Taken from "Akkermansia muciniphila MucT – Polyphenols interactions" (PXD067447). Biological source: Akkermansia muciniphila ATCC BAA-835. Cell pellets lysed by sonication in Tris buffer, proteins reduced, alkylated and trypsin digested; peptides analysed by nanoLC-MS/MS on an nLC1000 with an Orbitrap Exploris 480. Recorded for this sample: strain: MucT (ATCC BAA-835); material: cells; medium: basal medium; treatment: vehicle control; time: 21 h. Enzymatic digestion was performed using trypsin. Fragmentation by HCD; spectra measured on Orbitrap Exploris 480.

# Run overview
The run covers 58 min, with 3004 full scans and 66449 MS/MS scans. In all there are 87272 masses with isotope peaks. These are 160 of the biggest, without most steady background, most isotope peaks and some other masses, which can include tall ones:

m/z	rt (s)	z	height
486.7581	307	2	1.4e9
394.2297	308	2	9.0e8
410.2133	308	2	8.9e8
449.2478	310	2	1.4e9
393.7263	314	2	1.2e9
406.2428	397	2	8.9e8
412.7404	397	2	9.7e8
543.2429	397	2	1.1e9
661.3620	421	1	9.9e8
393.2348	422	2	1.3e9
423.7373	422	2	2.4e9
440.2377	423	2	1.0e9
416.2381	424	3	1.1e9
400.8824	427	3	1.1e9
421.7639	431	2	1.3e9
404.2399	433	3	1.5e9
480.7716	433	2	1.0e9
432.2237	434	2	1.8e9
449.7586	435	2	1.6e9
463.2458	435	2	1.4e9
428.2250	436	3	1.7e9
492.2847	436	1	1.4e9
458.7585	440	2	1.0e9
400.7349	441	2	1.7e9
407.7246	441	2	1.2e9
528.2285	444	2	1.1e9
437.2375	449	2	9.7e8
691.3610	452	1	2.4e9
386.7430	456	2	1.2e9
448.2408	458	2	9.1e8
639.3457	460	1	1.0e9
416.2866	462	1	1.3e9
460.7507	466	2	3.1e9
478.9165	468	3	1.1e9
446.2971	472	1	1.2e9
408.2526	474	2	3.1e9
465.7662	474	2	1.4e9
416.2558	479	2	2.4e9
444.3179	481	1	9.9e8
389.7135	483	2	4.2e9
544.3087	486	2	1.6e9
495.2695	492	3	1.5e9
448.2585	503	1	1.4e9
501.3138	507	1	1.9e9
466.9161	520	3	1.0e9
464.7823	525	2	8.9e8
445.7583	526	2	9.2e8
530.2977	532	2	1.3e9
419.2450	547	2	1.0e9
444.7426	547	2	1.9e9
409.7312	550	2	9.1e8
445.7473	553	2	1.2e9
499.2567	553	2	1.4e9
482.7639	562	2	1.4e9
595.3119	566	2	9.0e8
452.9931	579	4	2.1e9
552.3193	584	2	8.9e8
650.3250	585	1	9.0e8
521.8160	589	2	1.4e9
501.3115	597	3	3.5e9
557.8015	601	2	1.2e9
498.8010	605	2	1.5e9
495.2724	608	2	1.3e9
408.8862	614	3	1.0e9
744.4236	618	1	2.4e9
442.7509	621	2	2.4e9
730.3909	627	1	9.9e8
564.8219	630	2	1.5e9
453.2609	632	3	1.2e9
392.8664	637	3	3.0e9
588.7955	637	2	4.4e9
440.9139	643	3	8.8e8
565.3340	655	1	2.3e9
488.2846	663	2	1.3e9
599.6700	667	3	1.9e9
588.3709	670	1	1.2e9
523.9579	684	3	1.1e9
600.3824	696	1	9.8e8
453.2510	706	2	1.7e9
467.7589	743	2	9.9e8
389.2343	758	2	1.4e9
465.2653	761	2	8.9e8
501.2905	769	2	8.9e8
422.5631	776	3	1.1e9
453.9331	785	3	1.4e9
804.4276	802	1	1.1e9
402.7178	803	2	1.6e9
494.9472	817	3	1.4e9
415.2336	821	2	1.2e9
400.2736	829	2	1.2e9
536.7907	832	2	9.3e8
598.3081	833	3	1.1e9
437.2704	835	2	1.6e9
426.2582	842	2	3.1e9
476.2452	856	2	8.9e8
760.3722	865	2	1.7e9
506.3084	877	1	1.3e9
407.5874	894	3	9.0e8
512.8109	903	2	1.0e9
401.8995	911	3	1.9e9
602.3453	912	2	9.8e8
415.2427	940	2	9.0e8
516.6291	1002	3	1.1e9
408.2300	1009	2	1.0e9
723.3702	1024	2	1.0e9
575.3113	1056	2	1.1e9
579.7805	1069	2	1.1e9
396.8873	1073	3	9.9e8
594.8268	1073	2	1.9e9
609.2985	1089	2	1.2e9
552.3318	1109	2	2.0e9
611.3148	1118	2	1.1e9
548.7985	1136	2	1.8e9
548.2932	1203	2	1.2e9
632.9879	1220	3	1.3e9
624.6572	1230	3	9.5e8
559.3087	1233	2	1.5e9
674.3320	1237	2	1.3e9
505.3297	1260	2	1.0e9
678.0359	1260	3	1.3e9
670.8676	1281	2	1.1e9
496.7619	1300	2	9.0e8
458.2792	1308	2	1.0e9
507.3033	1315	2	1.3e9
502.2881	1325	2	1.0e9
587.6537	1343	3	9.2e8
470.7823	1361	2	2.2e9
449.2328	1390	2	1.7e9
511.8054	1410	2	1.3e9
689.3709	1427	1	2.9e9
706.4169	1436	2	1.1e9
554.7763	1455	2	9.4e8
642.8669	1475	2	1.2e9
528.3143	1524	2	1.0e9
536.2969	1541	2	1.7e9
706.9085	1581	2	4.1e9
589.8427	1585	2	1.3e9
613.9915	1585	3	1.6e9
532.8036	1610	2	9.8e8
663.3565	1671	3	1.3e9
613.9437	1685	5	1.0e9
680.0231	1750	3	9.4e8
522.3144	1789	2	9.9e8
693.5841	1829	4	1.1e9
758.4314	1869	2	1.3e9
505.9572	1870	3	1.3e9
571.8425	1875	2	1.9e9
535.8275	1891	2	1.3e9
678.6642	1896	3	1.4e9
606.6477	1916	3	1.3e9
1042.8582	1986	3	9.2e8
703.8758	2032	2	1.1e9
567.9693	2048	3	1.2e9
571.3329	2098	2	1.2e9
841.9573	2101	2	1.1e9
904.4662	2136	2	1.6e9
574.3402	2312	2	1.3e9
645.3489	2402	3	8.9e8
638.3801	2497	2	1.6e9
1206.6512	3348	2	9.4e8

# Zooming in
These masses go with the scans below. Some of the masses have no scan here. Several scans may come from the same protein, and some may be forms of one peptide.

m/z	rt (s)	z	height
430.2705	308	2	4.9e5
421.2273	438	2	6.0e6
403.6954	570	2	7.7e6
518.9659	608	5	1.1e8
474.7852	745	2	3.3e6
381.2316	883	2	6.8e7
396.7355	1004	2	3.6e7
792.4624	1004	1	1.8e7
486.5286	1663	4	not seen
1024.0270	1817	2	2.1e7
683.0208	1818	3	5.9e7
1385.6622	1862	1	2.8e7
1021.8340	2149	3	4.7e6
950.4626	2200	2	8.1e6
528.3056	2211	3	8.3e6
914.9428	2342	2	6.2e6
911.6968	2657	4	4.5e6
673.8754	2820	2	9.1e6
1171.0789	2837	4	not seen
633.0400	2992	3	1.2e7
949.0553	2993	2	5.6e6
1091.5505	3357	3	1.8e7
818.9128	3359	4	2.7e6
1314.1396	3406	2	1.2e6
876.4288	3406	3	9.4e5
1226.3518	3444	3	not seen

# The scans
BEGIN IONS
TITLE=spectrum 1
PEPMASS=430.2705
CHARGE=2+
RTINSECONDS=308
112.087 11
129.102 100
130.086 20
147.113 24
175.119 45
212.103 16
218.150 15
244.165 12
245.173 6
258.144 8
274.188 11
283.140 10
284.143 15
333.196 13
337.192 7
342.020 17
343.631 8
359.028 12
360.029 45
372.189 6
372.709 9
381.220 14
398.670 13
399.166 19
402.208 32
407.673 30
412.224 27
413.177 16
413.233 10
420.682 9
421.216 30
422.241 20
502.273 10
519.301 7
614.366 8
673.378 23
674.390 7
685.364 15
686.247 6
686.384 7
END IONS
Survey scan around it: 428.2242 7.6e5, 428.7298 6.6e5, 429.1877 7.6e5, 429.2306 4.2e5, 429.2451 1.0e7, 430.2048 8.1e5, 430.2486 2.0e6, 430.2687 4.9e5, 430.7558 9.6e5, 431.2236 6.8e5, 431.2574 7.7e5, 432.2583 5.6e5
Identified fragments: nothing assigned
Matches: unknown

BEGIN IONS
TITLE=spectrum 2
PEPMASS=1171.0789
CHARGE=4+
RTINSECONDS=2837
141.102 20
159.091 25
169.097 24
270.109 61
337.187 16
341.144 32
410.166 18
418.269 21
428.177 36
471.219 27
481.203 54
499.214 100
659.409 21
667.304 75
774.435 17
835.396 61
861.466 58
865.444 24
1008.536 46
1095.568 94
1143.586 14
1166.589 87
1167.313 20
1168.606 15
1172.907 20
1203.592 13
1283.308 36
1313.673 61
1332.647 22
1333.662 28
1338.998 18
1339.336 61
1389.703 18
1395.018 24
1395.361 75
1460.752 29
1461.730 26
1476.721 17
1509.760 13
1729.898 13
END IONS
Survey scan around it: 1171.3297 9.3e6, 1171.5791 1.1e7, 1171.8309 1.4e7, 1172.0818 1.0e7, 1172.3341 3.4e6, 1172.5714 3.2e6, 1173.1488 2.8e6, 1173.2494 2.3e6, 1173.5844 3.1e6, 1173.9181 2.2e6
Identified fragments: nothing assigned
Matches: no peptide assigned

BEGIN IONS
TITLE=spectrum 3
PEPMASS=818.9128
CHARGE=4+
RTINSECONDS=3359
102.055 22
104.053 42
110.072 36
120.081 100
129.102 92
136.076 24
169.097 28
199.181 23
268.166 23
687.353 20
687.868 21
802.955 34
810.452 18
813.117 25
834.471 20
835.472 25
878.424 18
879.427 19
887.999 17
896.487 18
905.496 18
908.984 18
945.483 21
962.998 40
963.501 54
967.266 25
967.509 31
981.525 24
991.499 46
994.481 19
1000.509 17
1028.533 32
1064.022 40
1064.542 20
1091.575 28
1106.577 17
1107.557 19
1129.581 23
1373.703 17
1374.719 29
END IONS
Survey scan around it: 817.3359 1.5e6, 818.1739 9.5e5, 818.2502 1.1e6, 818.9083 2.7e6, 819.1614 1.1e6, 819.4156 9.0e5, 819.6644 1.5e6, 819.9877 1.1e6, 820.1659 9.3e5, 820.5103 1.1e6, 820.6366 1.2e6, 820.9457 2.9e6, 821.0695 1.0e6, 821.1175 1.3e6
Identified fragments:
102.055  imm. E
104.053  imm. M
120.081  imm. F
129.102  y1-H2O
896.487  y15-H2O^2
905.496  y15^2
962.998  y16^2
963.501  y16^2 isotope
1028.533  y17^2
1064.022  y18^2
1129.581  y19^2
Matches:
1. FGAEAGLLGAGAMAMDEFMGLGILERFKNQK (60%)
2. another sequence or form (40%)

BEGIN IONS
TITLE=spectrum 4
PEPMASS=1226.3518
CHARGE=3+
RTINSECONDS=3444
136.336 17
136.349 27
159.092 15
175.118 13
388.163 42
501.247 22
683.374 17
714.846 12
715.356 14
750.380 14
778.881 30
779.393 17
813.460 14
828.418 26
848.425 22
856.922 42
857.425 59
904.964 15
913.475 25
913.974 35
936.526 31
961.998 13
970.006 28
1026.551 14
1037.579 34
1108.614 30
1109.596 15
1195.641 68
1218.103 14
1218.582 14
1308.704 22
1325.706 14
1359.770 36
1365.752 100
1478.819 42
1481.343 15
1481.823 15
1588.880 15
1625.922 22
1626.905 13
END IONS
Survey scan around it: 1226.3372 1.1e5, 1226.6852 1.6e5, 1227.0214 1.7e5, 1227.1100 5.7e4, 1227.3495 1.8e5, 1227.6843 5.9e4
Identified fragments: nothing assigned
Matches: no peptide assigned

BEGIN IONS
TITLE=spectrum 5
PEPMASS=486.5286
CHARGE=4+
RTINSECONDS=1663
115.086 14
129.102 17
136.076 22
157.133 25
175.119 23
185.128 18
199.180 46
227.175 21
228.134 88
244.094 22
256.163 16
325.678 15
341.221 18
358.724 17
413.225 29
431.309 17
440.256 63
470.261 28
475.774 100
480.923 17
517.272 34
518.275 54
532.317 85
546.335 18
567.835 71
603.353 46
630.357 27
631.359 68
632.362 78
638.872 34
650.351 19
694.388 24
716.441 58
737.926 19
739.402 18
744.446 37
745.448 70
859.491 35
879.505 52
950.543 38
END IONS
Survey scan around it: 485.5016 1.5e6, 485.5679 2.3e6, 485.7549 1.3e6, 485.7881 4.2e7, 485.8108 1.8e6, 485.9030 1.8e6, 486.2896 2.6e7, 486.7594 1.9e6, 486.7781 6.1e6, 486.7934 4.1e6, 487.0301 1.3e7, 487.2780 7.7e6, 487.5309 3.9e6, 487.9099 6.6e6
Identified fragments: nothing assigned
Matches: unassigned

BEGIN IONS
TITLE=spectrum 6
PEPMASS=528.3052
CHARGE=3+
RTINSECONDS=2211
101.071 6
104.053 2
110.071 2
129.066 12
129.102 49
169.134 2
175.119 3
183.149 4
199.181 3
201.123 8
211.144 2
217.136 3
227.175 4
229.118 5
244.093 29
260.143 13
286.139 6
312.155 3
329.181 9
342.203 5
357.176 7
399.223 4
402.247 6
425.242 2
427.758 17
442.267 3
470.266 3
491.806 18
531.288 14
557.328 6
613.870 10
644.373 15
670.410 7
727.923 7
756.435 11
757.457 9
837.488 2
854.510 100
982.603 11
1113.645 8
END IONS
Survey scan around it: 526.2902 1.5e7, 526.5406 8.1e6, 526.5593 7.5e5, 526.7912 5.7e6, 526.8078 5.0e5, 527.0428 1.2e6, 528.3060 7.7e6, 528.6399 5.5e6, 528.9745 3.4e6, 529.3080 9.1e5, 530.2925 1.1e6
Identified fragments:
101.071  a2
104.053  imm. M
129.066  b2
175.119  y1
183.149  internal PL-CO
199.181  internal LL-CO
201.123  internal DL-CO
211.144  internal PL
227.175  internal LL
229.118  internal DL
244.093  b3
260.143  internal MK
286.139  internal GDL
329.181  a4
342.203  internal DLL
357.176  b4
399.223  internal GDLL
402.247  y3
427.758  y7^2
442.267  a5
470.266  b5
491.806  y8^2
531.288  y4
557.328  y9^2
613.870  y10^2
644.373  y5
670.410  y11^2
727.923  y12^2
756.435  y13^2
757.457  y6
837.488  y7-NH3
854.510  y7
982.603  y8
1113.645  y9
Matches:
1. AGDLLMKPLLENLR (99%)

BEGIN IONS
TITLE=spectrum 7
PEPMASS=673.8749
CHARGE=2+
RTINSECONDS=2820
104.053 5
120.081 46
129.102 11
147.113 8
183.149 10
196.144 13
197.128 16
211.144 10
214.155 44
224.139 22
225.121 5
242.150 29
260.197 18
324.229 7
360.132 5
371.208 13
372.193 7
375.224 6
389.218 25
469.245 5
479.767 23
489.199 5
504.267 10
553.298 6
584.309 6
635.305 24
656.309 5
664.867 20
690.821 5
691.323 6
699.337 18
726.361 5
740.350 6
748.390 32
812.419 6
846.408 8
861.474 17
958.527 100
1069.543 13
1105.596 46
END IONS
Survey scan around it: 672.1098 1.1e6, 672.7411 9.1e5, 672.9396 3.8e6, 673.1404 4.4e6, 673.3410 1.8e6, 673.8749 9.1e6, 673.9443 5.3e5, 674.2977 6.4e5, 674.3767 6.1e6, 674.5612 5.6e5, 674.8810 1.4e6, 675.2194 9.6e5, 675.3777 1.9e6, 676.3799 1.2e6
Identified fragments:
104.053  imm. M
120.081  imm. F
129.102  y1-H2O
147.113  y1
183.149  internal PL-CO
211.144  internal PL
214.155  a2
224.139  b2-H2O
225.121  b2-NH3
242.150  b2
260.197  y2
324.229  internal PLL
371.208  b3-H2O
372.193  b3-NH3
375.224  y3
389.218  b3
469.245  b4-NH3
479.767  y8^2
489.199  internal LMED
504.267  y4
553.298  y9^2
584.309  internal PLLME
635.305  y5
664.867  parent-H2O^2
699.337  internal PLLMED
748.390  y6
861.474  y7
958.527  y8
1069.543  b9-H2O
1105.596  y9
Matches:
1. QLFPLLMEDLK (99%)

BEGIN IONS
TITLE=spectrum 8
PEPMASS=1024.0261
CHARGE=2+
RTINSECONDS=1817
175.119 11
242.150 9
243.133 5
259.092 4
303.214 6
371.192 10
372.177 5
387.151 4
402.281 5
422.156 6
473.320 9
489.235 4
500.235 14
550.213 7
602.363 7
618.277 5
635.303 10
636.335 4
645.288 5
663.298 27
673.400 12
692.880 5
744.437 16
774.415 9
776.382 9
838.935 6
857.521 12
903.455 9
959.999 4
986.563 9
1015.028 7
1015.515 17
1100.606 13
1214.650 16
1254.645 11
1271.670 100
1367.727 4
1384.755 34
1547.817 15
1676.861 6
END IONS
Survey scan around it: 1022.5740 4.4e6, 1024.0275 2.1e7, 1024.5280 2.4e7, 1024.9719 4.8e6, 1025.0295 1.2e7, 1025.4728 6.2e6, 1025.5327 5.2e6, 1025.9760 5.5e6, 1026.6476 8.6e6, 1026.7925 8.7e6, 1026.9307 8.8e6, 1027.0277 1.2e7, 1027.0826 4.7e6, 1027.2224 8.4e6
Identified fragments:
175.119  y1
242.150  b3
243.133  internal IE
259.092  internal EE
303.214  y2
371.192  b4
372.177  internal IEE
402.281  y3
422.156  internal EEY
473.320  y4
500.235  b5
602.363  y5
635.303  a6
636.335  y12^2
645.288  b6-H2O
663.298  b6
673.400  y6
692.880  y13^2
744.437  y7
774.415  y14^2
776.382  b7
838.935  y15^2
857.521  y8
903.455  y16^2
959.999  y17^2
986.563  y9
1015.028  parent-H2O^2
1015.515  parent-NH3^2
1100.606  y10
1214.650  y11
1254.645  y12-NH3
1271.670  y12
1367.727  y13-NH3
1384.755  y13
1547.817  y14
1676.861  y15
Matches:
1. GAIEEYIGNNELAAEAVKR (99%)

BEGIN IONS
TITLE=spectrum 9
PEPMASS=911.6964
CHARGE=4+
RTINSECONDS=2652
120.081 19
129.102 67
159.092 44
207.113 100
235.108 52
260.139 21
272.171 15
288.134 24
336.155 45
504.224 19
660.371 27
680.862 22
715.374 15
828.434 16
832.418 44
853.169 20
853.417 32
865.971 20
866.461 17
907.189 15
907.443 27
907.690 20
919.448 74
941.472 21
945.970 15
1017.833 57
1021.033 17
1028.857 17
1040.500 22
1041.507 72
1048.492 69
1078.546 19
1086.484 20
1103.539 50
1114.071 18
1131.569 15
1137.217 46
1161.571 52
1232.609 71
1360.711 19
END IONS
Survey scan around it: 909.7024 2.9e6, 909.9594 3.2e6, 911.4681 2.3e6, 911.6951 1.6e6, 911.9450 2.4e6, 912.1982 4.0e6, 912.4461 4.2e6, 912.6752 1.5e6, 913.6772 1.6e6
Identified fragments:
120.081  imm. F
159.092  imm. W
207.113  a2
235.108  b2
260.139  internal TW-CO
272.171  y2
288.134  internal TW
336.155  b3
504.224  b4-H2O
660.371  y6
680.862  y13^2
832.418  y8
853.169  y31^4
853.417  y31^4 isotope
865.971  y17^2
907.189  parent-H2O^4
907.443  parent-NH3^4
907.690  parent-NH3^4 isotope
919.448  y9
1017.833  y28^3
1021.033  y19^2
1041.507  y29^3
1048.492  y10
1078.546  y20^2
1103.539  y30^3
1114.071  y21^2
1137.217  y31^3
1161.571  y11
1232.609  y12
1360.711  y13
Matches:
1. SFTWATEAEKEHADFYSVALKALESGDTSSLPR (99%)

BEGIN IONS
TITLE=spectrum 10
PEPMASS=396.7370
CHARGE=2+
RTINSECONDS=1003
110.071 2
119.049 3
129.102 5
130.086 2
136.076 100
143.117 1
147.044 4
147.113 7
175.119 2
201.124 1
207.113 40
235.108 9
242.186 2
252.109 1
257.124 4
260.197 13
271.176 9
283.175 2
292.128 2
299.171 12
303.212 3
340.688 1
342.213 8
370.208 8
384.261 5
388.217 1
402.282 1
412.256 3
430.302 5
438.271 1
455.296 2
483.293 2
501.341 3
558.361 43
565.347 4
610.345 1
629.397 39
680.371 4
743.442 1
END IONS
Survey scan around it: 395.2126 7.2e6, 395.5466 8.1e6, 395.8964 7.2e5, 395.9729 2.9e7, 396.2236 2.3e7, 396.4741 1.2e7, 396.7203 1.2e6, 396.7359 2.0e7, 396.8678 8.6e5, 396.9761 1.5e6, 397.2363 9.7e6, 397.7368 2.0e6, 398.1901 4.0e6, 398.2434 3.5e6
Identified fragments:
129.102  y1-H2O
130.086  y1-NH3
136.076  imm. Y
147.113  y1
207.113  a2
235.108  b2
242.186  y2-H2O
257.124  internal AGAG
260.197  y2
292.128  b3
299.171  internal GAGI
388.217  parent-NH3^2
430.302  y4
501.341  y5
558.361  y6
629.397  y7
Matches:
1. YAGAGIIK (90%)

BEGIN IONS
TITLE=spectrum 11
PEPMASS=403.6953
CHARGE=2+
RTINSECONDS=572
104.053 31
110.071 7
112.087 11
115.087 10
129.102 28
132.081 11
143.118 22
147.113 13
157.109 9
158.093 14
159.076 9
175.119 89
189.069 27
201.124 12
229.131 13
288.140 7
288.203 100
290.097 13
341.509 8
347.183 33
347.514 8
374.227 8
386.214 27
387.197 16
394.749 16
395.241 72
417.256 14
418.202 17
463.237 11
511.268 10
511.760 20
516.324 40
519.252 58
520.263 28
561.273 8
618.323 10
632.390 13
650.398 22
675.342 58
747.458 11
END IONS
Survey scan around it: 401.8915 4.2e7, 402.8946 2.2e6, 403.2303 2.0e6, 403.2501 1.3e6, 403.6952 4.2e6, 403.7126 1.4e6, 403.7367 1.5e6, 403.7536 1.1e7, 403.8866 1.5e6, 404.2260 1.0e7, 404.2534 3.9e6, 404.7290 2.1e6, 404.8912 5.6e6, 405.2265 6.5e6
Identified fragments:
104.053  imm. M
112.087  imm. R-NH3
157.109  y1-H2O
158.093  y1-NH3
175.119  y1
189.069  b2
288.140  b3
418.202  y4
519.252  y5
618.323  y6
675.342  y7
Matches:
1. MGVTAGDR (99%)

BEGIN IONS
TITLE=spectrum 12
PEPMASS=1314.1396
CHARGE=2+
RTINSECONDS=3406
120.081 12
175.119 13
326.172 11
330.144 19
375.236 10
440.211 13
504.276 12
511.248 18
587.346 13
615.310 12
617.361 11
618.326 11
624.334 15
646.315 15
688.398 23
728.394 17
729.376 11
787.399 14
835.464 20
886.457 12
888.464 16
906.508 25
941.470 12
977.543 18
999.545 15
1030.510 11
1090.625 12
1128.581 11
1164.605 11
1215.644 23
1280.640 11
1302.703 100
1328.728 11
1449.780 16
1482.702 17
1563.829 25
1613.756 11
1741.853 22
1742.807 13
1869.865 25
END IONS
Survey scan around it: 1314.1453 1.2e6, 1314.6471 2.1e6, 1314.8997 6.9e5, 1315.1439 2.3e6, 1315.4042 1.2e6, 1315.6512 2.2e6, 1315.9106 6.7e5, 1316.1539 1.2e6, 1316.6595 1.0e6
Identified fragments:
120.081  imm. F
175.119  y1
587.346  y5
618.326  a7
646.315  b7
1164.605  y10
Matches:
1. FGAEAGLLGAGAMAMDEFMGLGILER (60%)
2. another sequence or form (40%)

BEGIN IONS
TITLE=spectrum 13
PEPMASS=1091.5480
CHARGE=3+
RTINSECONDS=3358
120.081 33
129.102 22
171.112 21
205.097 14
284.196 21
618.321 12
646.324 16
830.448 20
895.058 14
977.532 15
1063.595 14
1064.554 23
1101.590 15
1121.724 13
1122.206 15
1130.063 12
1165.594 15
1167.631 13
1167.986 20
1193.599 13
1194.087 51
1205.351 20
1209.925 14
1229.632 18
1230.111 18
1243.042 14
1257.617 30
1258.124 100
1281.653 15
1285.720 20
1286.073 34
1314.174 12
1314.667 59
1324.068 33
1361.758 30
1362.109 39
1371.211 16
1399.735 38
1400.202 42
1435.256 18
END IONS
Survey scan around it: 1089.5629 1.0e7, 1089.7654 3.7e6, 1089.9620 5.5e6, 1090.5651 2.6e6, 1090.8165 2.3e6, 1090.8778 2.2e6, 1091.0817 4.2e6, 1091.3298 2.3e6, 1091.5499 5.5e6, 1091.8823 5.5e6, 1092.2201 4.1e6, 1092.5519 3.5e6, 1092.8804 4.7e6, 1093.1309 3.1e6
Identified fragments:
120.081  imm. F
129.102  y1-H2O
205.097  b2
646.324  b7
1193.599  y21^2
1257.617  y23^2
1314.174  y24^2
Matches:
1. FGAEAGLLGAGAMAMDEFMGLGILERFKNQK (60%)
2. another sequence or form (40%)

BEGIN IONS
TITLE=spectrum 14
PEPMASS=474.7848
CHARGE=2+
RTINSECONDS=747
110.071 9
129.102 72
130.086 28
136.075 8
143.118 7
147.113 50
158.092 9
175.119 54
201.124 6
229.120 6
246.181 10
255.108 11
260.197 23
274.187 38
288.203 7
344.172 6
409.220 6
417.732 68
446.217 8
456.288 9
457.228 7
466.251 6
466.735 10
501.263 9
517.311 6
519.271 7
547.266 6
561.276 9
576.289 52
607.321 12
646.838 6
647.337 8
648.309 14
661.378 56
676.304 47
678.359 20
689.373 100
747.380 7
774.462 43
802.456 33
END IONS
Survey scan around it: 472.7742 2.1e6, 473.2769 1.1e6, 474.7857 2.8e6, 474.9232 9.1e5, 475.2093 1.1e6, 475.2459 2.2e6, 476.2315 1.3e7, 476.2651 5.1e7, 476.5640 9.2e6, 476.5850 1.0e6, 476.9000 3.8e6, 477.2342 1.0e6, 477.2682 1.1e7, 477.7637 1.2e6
Identified fragments:
129.102  y1-H2O
130.086  y1-NH3
136.075  imm. Y
147.113  y1
260.197  y2
519.271  b5
576.289  b6
661.378  a7
689.373  b7
774.462  a8
802.456  b8
Matches:
1. RYAGAGIIK (85%)
2. another sequence or form (15%)
Apparently also in the isolation window: DRAGFEVR (2+), giving y1 175.119, y2 274.187, b5 547.266, y5 607.321, b6 676.304, y6 678.359

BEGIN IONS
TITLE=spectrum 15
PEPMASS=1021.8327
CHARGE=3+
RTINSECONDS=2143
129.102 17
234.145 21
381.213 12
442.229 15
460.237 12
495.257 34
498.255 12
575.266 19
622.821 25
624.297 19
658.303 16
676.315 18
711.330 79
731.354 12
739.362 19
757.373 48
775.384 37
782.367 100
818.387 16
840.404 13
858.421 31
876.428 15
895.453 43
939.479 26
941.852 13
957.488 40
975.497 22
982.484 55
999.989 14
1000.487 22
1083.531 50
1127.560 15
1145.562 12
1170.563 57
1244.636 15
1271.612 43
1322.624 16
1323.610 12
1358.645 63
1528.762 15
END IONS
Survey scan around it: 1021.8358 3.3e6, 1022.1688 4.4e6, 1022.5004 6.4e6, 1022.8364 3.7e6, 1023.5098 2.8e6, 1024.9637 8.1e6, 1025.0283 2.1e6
Identified fragments:
129.102  y1-H2O
234.145  y2
381.213  y3
442.229  b5-H2O
460.237  b5
495.257  y4
575.266  b6
624.297  y5
658.303  b7-H2O
676.315  b7
711.330  y6
757.373  b8-H2O
775.384  b8
782.367  y7
858.421  b9-H2O
876.428  b9
895.453  y8
957.488  b10-H2O
975.497  b10
982.484  y9
1083.531  y10
1145.562  b12-H2O
1170.563  y11
1244.636  b13-H2O
1271.612  y12
1358.645  y13
Matches:
1. TGTSLDTVTVSTVSDAGLSTSTSIASENFSK (99%)

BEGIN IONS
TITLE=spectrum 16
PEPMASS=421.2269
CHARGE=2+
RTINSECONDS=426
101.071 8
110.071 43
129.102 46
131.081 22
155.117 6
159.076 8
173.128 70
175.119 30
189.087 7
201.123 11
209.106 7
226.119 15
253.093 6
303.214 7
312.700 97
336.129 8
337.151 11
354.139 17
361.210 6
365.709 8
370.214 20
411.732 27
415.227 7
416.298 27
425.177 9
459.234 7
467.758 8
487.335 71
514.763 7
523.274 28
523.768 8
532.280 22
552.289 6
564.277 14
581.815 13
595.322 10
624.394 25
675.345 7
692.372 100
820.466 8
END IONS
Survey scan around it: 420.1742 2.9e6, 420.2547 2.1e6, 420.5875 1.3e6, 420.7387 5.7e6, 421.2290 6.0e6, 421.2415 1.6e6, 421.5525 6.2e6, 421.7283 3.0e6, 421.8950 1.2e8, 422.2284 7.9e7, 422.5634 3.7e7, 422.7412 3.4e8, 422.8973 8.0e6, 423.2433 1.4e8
Identified fragments: nothing assigned
Matches: unassigned

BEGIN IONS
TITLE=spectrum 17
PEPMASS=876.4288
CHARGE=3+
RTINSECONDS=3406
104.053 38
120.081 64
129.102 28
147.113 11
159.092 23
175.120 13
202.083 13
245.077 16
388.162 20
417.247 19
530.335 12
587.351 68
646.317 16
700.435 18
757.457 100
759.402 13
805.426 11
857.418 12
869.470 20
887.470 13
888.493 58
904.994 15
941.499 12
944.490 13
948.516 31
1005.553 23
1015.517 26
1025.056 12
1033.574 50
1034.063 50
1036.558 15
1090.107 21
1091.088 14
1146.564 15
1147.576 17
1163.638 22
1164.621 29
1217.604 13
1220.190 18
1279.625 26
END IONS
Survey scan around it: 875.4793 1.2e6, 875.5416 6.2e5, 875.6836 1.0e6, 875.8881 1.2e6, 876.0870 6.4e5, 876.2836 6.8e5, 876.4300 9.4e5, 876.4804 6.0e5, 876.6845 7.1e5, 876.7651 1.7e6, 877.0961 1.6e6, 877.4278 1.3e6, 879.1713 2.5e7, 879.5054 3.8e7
Identified fragments:
104.053  imm. M
120.081  imm. F
175.120  y1
245.077  internal DE
417.247  y3
530.335  y4
587.351  y5
646.317  b7
700.435  y6
757.457  y7
759.402  b8
887.470  b10
888.493  y8
944.490  b11
1015.517  b12
1146.564  b13
1147.576  y10-NH3
1164.621  y10
1217.604  b14
1279.625  y11
Matches:
1. FGAEAGLLGAGAMAMDEFMGLGILER (99%)

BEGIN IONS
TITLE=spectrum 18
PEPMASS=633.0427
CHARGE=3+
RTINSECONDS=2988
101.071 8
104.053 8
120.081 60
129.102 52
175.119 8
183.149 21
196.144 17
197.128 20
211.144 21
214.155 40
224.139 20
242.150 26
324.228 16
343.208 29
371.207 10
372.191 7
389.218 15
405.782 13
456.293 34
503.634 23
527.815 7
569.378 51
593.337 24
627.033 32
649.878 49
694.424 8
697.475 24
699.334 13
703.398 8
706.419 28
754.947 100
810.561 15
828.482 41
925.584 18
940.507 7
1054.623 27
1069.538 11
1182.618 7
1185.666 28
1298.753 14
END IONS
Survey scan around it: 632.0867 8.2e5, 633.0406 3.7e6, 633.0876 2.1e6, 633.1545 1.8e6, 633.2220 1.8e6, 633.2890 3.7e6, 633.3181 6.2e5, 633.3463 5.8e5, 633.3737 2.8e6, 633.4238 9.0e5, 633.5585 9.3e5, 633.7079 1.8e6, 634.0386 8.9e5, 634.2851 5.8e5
Against scan 7, the neutral mass is about 550.37 Da heavier. Shared peaks include that scan's b2 and b3. Moved by the same mass: scan 7's y1 to 697.475 (y6 here), y2 to 810.561 (y7 here), y3 to 925.584 (y8 here), y4 to 1054.623 (y9 here), y5 to 1185.666 (y10 here).
Identified fragments:
101.071  a1
104.053  imm. M
120.081  imm. F
175.119  y1
183.149  internal PL-CO
211.144  internal PL
214.155  a2
224.139  b2-H2O
242.150  b2
324.228  internal PLL
343.208  y3
371.207  b3-H2O
372.191  b3-NH3
389.218  b3
405.782  y7^2
456.293  y4
503.634  y13^3
527.815  y9^2
569.378  y5
593.337  y10^2
627.033  parent-H2O^3
649.878  y11^2
694.424  b6-H2O
697.475  y6
699.334  internal PLLMED
706.419  y12^2
754.947  y13^2
810.561  y7
828.482  y14^2
925.584  y8
1054.623  y9
1069.538  b9-H2O
1182.618  b10-H2O
1185.666  y10
1298.753  y11
Matches:
1. QLFPLLMEDLKILPAR (90%)

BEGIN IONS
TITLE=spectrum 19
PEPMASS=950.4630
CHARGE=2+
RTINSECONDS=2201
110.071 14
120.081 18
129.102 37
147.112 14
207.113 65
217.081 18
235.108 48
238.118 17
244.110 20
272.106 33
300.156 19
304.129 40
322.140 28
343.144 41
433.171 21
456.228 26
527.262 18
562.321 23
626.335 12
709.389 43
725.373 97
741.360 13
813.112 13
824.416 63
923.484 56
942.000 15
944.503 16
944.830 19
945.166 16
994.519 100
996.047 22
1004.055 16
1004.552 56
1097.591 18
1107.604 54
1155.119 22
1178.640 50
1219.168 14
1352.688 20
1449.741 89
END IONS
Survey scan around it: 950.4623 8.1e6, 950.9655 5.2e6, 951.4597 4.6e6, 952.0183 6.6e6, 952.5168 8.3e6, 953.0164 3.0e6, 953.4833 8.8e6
Identified fragments:
120.081  imm. F
129.102  y1-H2O
147.112  y1
207.113  a2
217.081  internal SE
235.108  b2
244.110  internal PC(pam)-CO
272.106  internal PC(pam)
304.129  b3-H2O
322.140  b3
343.144  internal PC(pam)A
433.171  b4-H2O
456.228  internal PC(pam)AL
527.262  internal PC(pam)ALA
562.321  y6
626.335  internal PC(pam)ALAV
709.389  y7
725.373  y14^2
824.416  y8
923.484  y9
994.519  y10
1107.604  y11
1178.640  y12
1352.688  y13
1449.741  y14
Matches:
1. SFSEPC(pam)ALAVDFGGTSIK (90%)

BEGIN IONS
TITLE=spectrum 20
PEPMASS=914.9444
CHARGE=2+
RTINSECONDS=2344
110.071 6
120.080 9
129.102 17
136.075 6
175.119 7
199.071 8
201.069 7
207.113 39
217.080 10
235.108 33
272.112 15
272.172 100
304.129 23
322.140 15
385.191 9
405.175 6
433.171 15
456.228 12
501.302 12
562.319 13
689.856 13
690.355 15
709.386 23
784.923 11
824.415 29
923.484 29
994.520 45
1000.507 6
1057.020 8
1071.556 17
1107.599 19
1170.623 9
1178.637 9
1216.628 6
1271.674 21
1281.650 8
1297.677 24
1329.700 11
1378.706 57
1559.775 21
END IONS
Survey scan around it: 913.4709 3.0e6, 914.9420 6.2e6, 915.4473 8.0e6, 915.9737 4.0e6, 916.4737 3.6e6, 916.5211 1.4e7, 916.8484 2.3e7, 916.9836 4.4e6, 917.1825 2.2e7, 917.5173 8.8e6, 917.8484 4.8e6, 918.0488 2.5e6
Compared with scan 19, this peptide measures about 71.04 Da lighter. The peaks in common include that scan's b3, y6, y7, y8, y9, y10, y11 and y12. Shifted by that mass, divided by the ion's charge: scan 19's y13 to 1281.650, y14 to 1378.706, y14^2 to 689.856.
Identified fragments:
120.080  imm. F
129.102  y1-H2O
199.071  internal SE-H2O
201.069  internal PC
207.113  a2
217.080  internal SE
235.108  b2
304.129  b3-H2O
322.140  b3
385.191  internal PCAL
433.171  b4-H2O
456.228  internal PCALA
562.319  y6
689.856  y14^2
690.355  y14^2 isotope
709.386  y7
824.415  y8
923.484  y9
994.520  y10
1107.599  y11
1178.637  y12
1281.650  y13
1378.706  y14
Matches:
1. SFSEPCALAVDFGGTSIK (99%)

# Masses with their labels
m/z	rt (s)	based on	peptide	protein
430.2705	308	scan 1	not assigned	-
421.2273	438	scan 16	not assigned	-
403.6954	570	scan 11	MGVTAGDR	ROK family protein (B2UR35)
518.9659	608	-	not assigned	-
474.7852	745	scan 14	RYAGAGIIK	ROK family protein (B2UR35)
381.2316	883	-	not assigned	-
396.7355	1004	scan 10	YAGAGIIK	ROK family protein (B2UR35)
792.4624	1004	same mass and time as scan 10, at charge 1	YAGAGIIK	ROK family protein (B2UR35)
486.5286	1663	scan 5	not assigned	-
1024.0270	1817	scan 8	GAIEEYIGNNELAAEAVKR	ROK family protein (B2UR35)
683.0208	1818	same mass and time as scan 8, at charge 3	GAIEEYIGNNELAAEAVKR	ROK family protein (B2UR35)
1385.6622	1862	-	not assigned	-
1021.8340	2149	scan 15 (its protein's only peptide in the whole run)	TGTSLDTVTVSTVSDAGLSTSTSIASENFSK	PEP-CTERM protein-sorting domain-containing protein (B2UQP9) (rests on one peptide)
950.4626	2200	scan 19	SFSEPC(pam)ALAVDFGGTSIK	ROK family protein (B2UR35)
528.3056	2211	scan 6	AGDLLMKPLLENLR	ROK family protein (B2UR35)
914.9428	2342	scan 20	SFSEPCALAVDFGGTSIK	ROK family protein (B2UR35)
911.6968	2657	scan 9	SFTWATEAEKEHADFYSVALKALESGDTSSLPR	Rubrerythrin (B2UQG3)
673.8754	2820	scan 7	QLFPLLMEDLK	ROK family protein (B2UR35)
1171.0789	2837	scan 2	not assigned	-
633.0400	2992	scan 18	QLFPLLMEDLKILPAR	ROK family protein (B2UR35)
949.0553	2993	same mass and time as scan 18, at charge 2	QLFPLLMEDLKILPAR	ROK family protein (B2UR35)
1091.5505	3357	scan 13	FGAEAGLLGAGAMAMDEFMGLGILERFKNQK (uncertain)	ROK family protein (B2UR35), if the peptide is right
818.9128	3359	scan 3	FGAEAGLLGAGAMAMDEFMGLGILERFKNQK (uncertain)	ROK family protein (B2UR35), if the peptide is right
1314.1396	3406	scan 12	FGAEAGLLGAGAMAMDEFMGLGILER (uncertain)	ROK family protein (B2UR35), if the peptide is right
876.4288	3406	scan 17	FGAEAGLLGAGAMAMDEFMGLGILER	ROK family protein (B2UR35)
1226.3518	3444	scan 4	not assigned	-

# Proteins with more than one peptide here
- Scans 6, 7, 8, 10, 11, 14, 17, 18, 19 and 20: 9 peptides of ROK family protein (Amuc_1094, B2UR35). These scans cover residues 2-27, 182-208, 265-278 and 280-321 of its 332 residues. Scans 3, 12 and 13 may belong here too.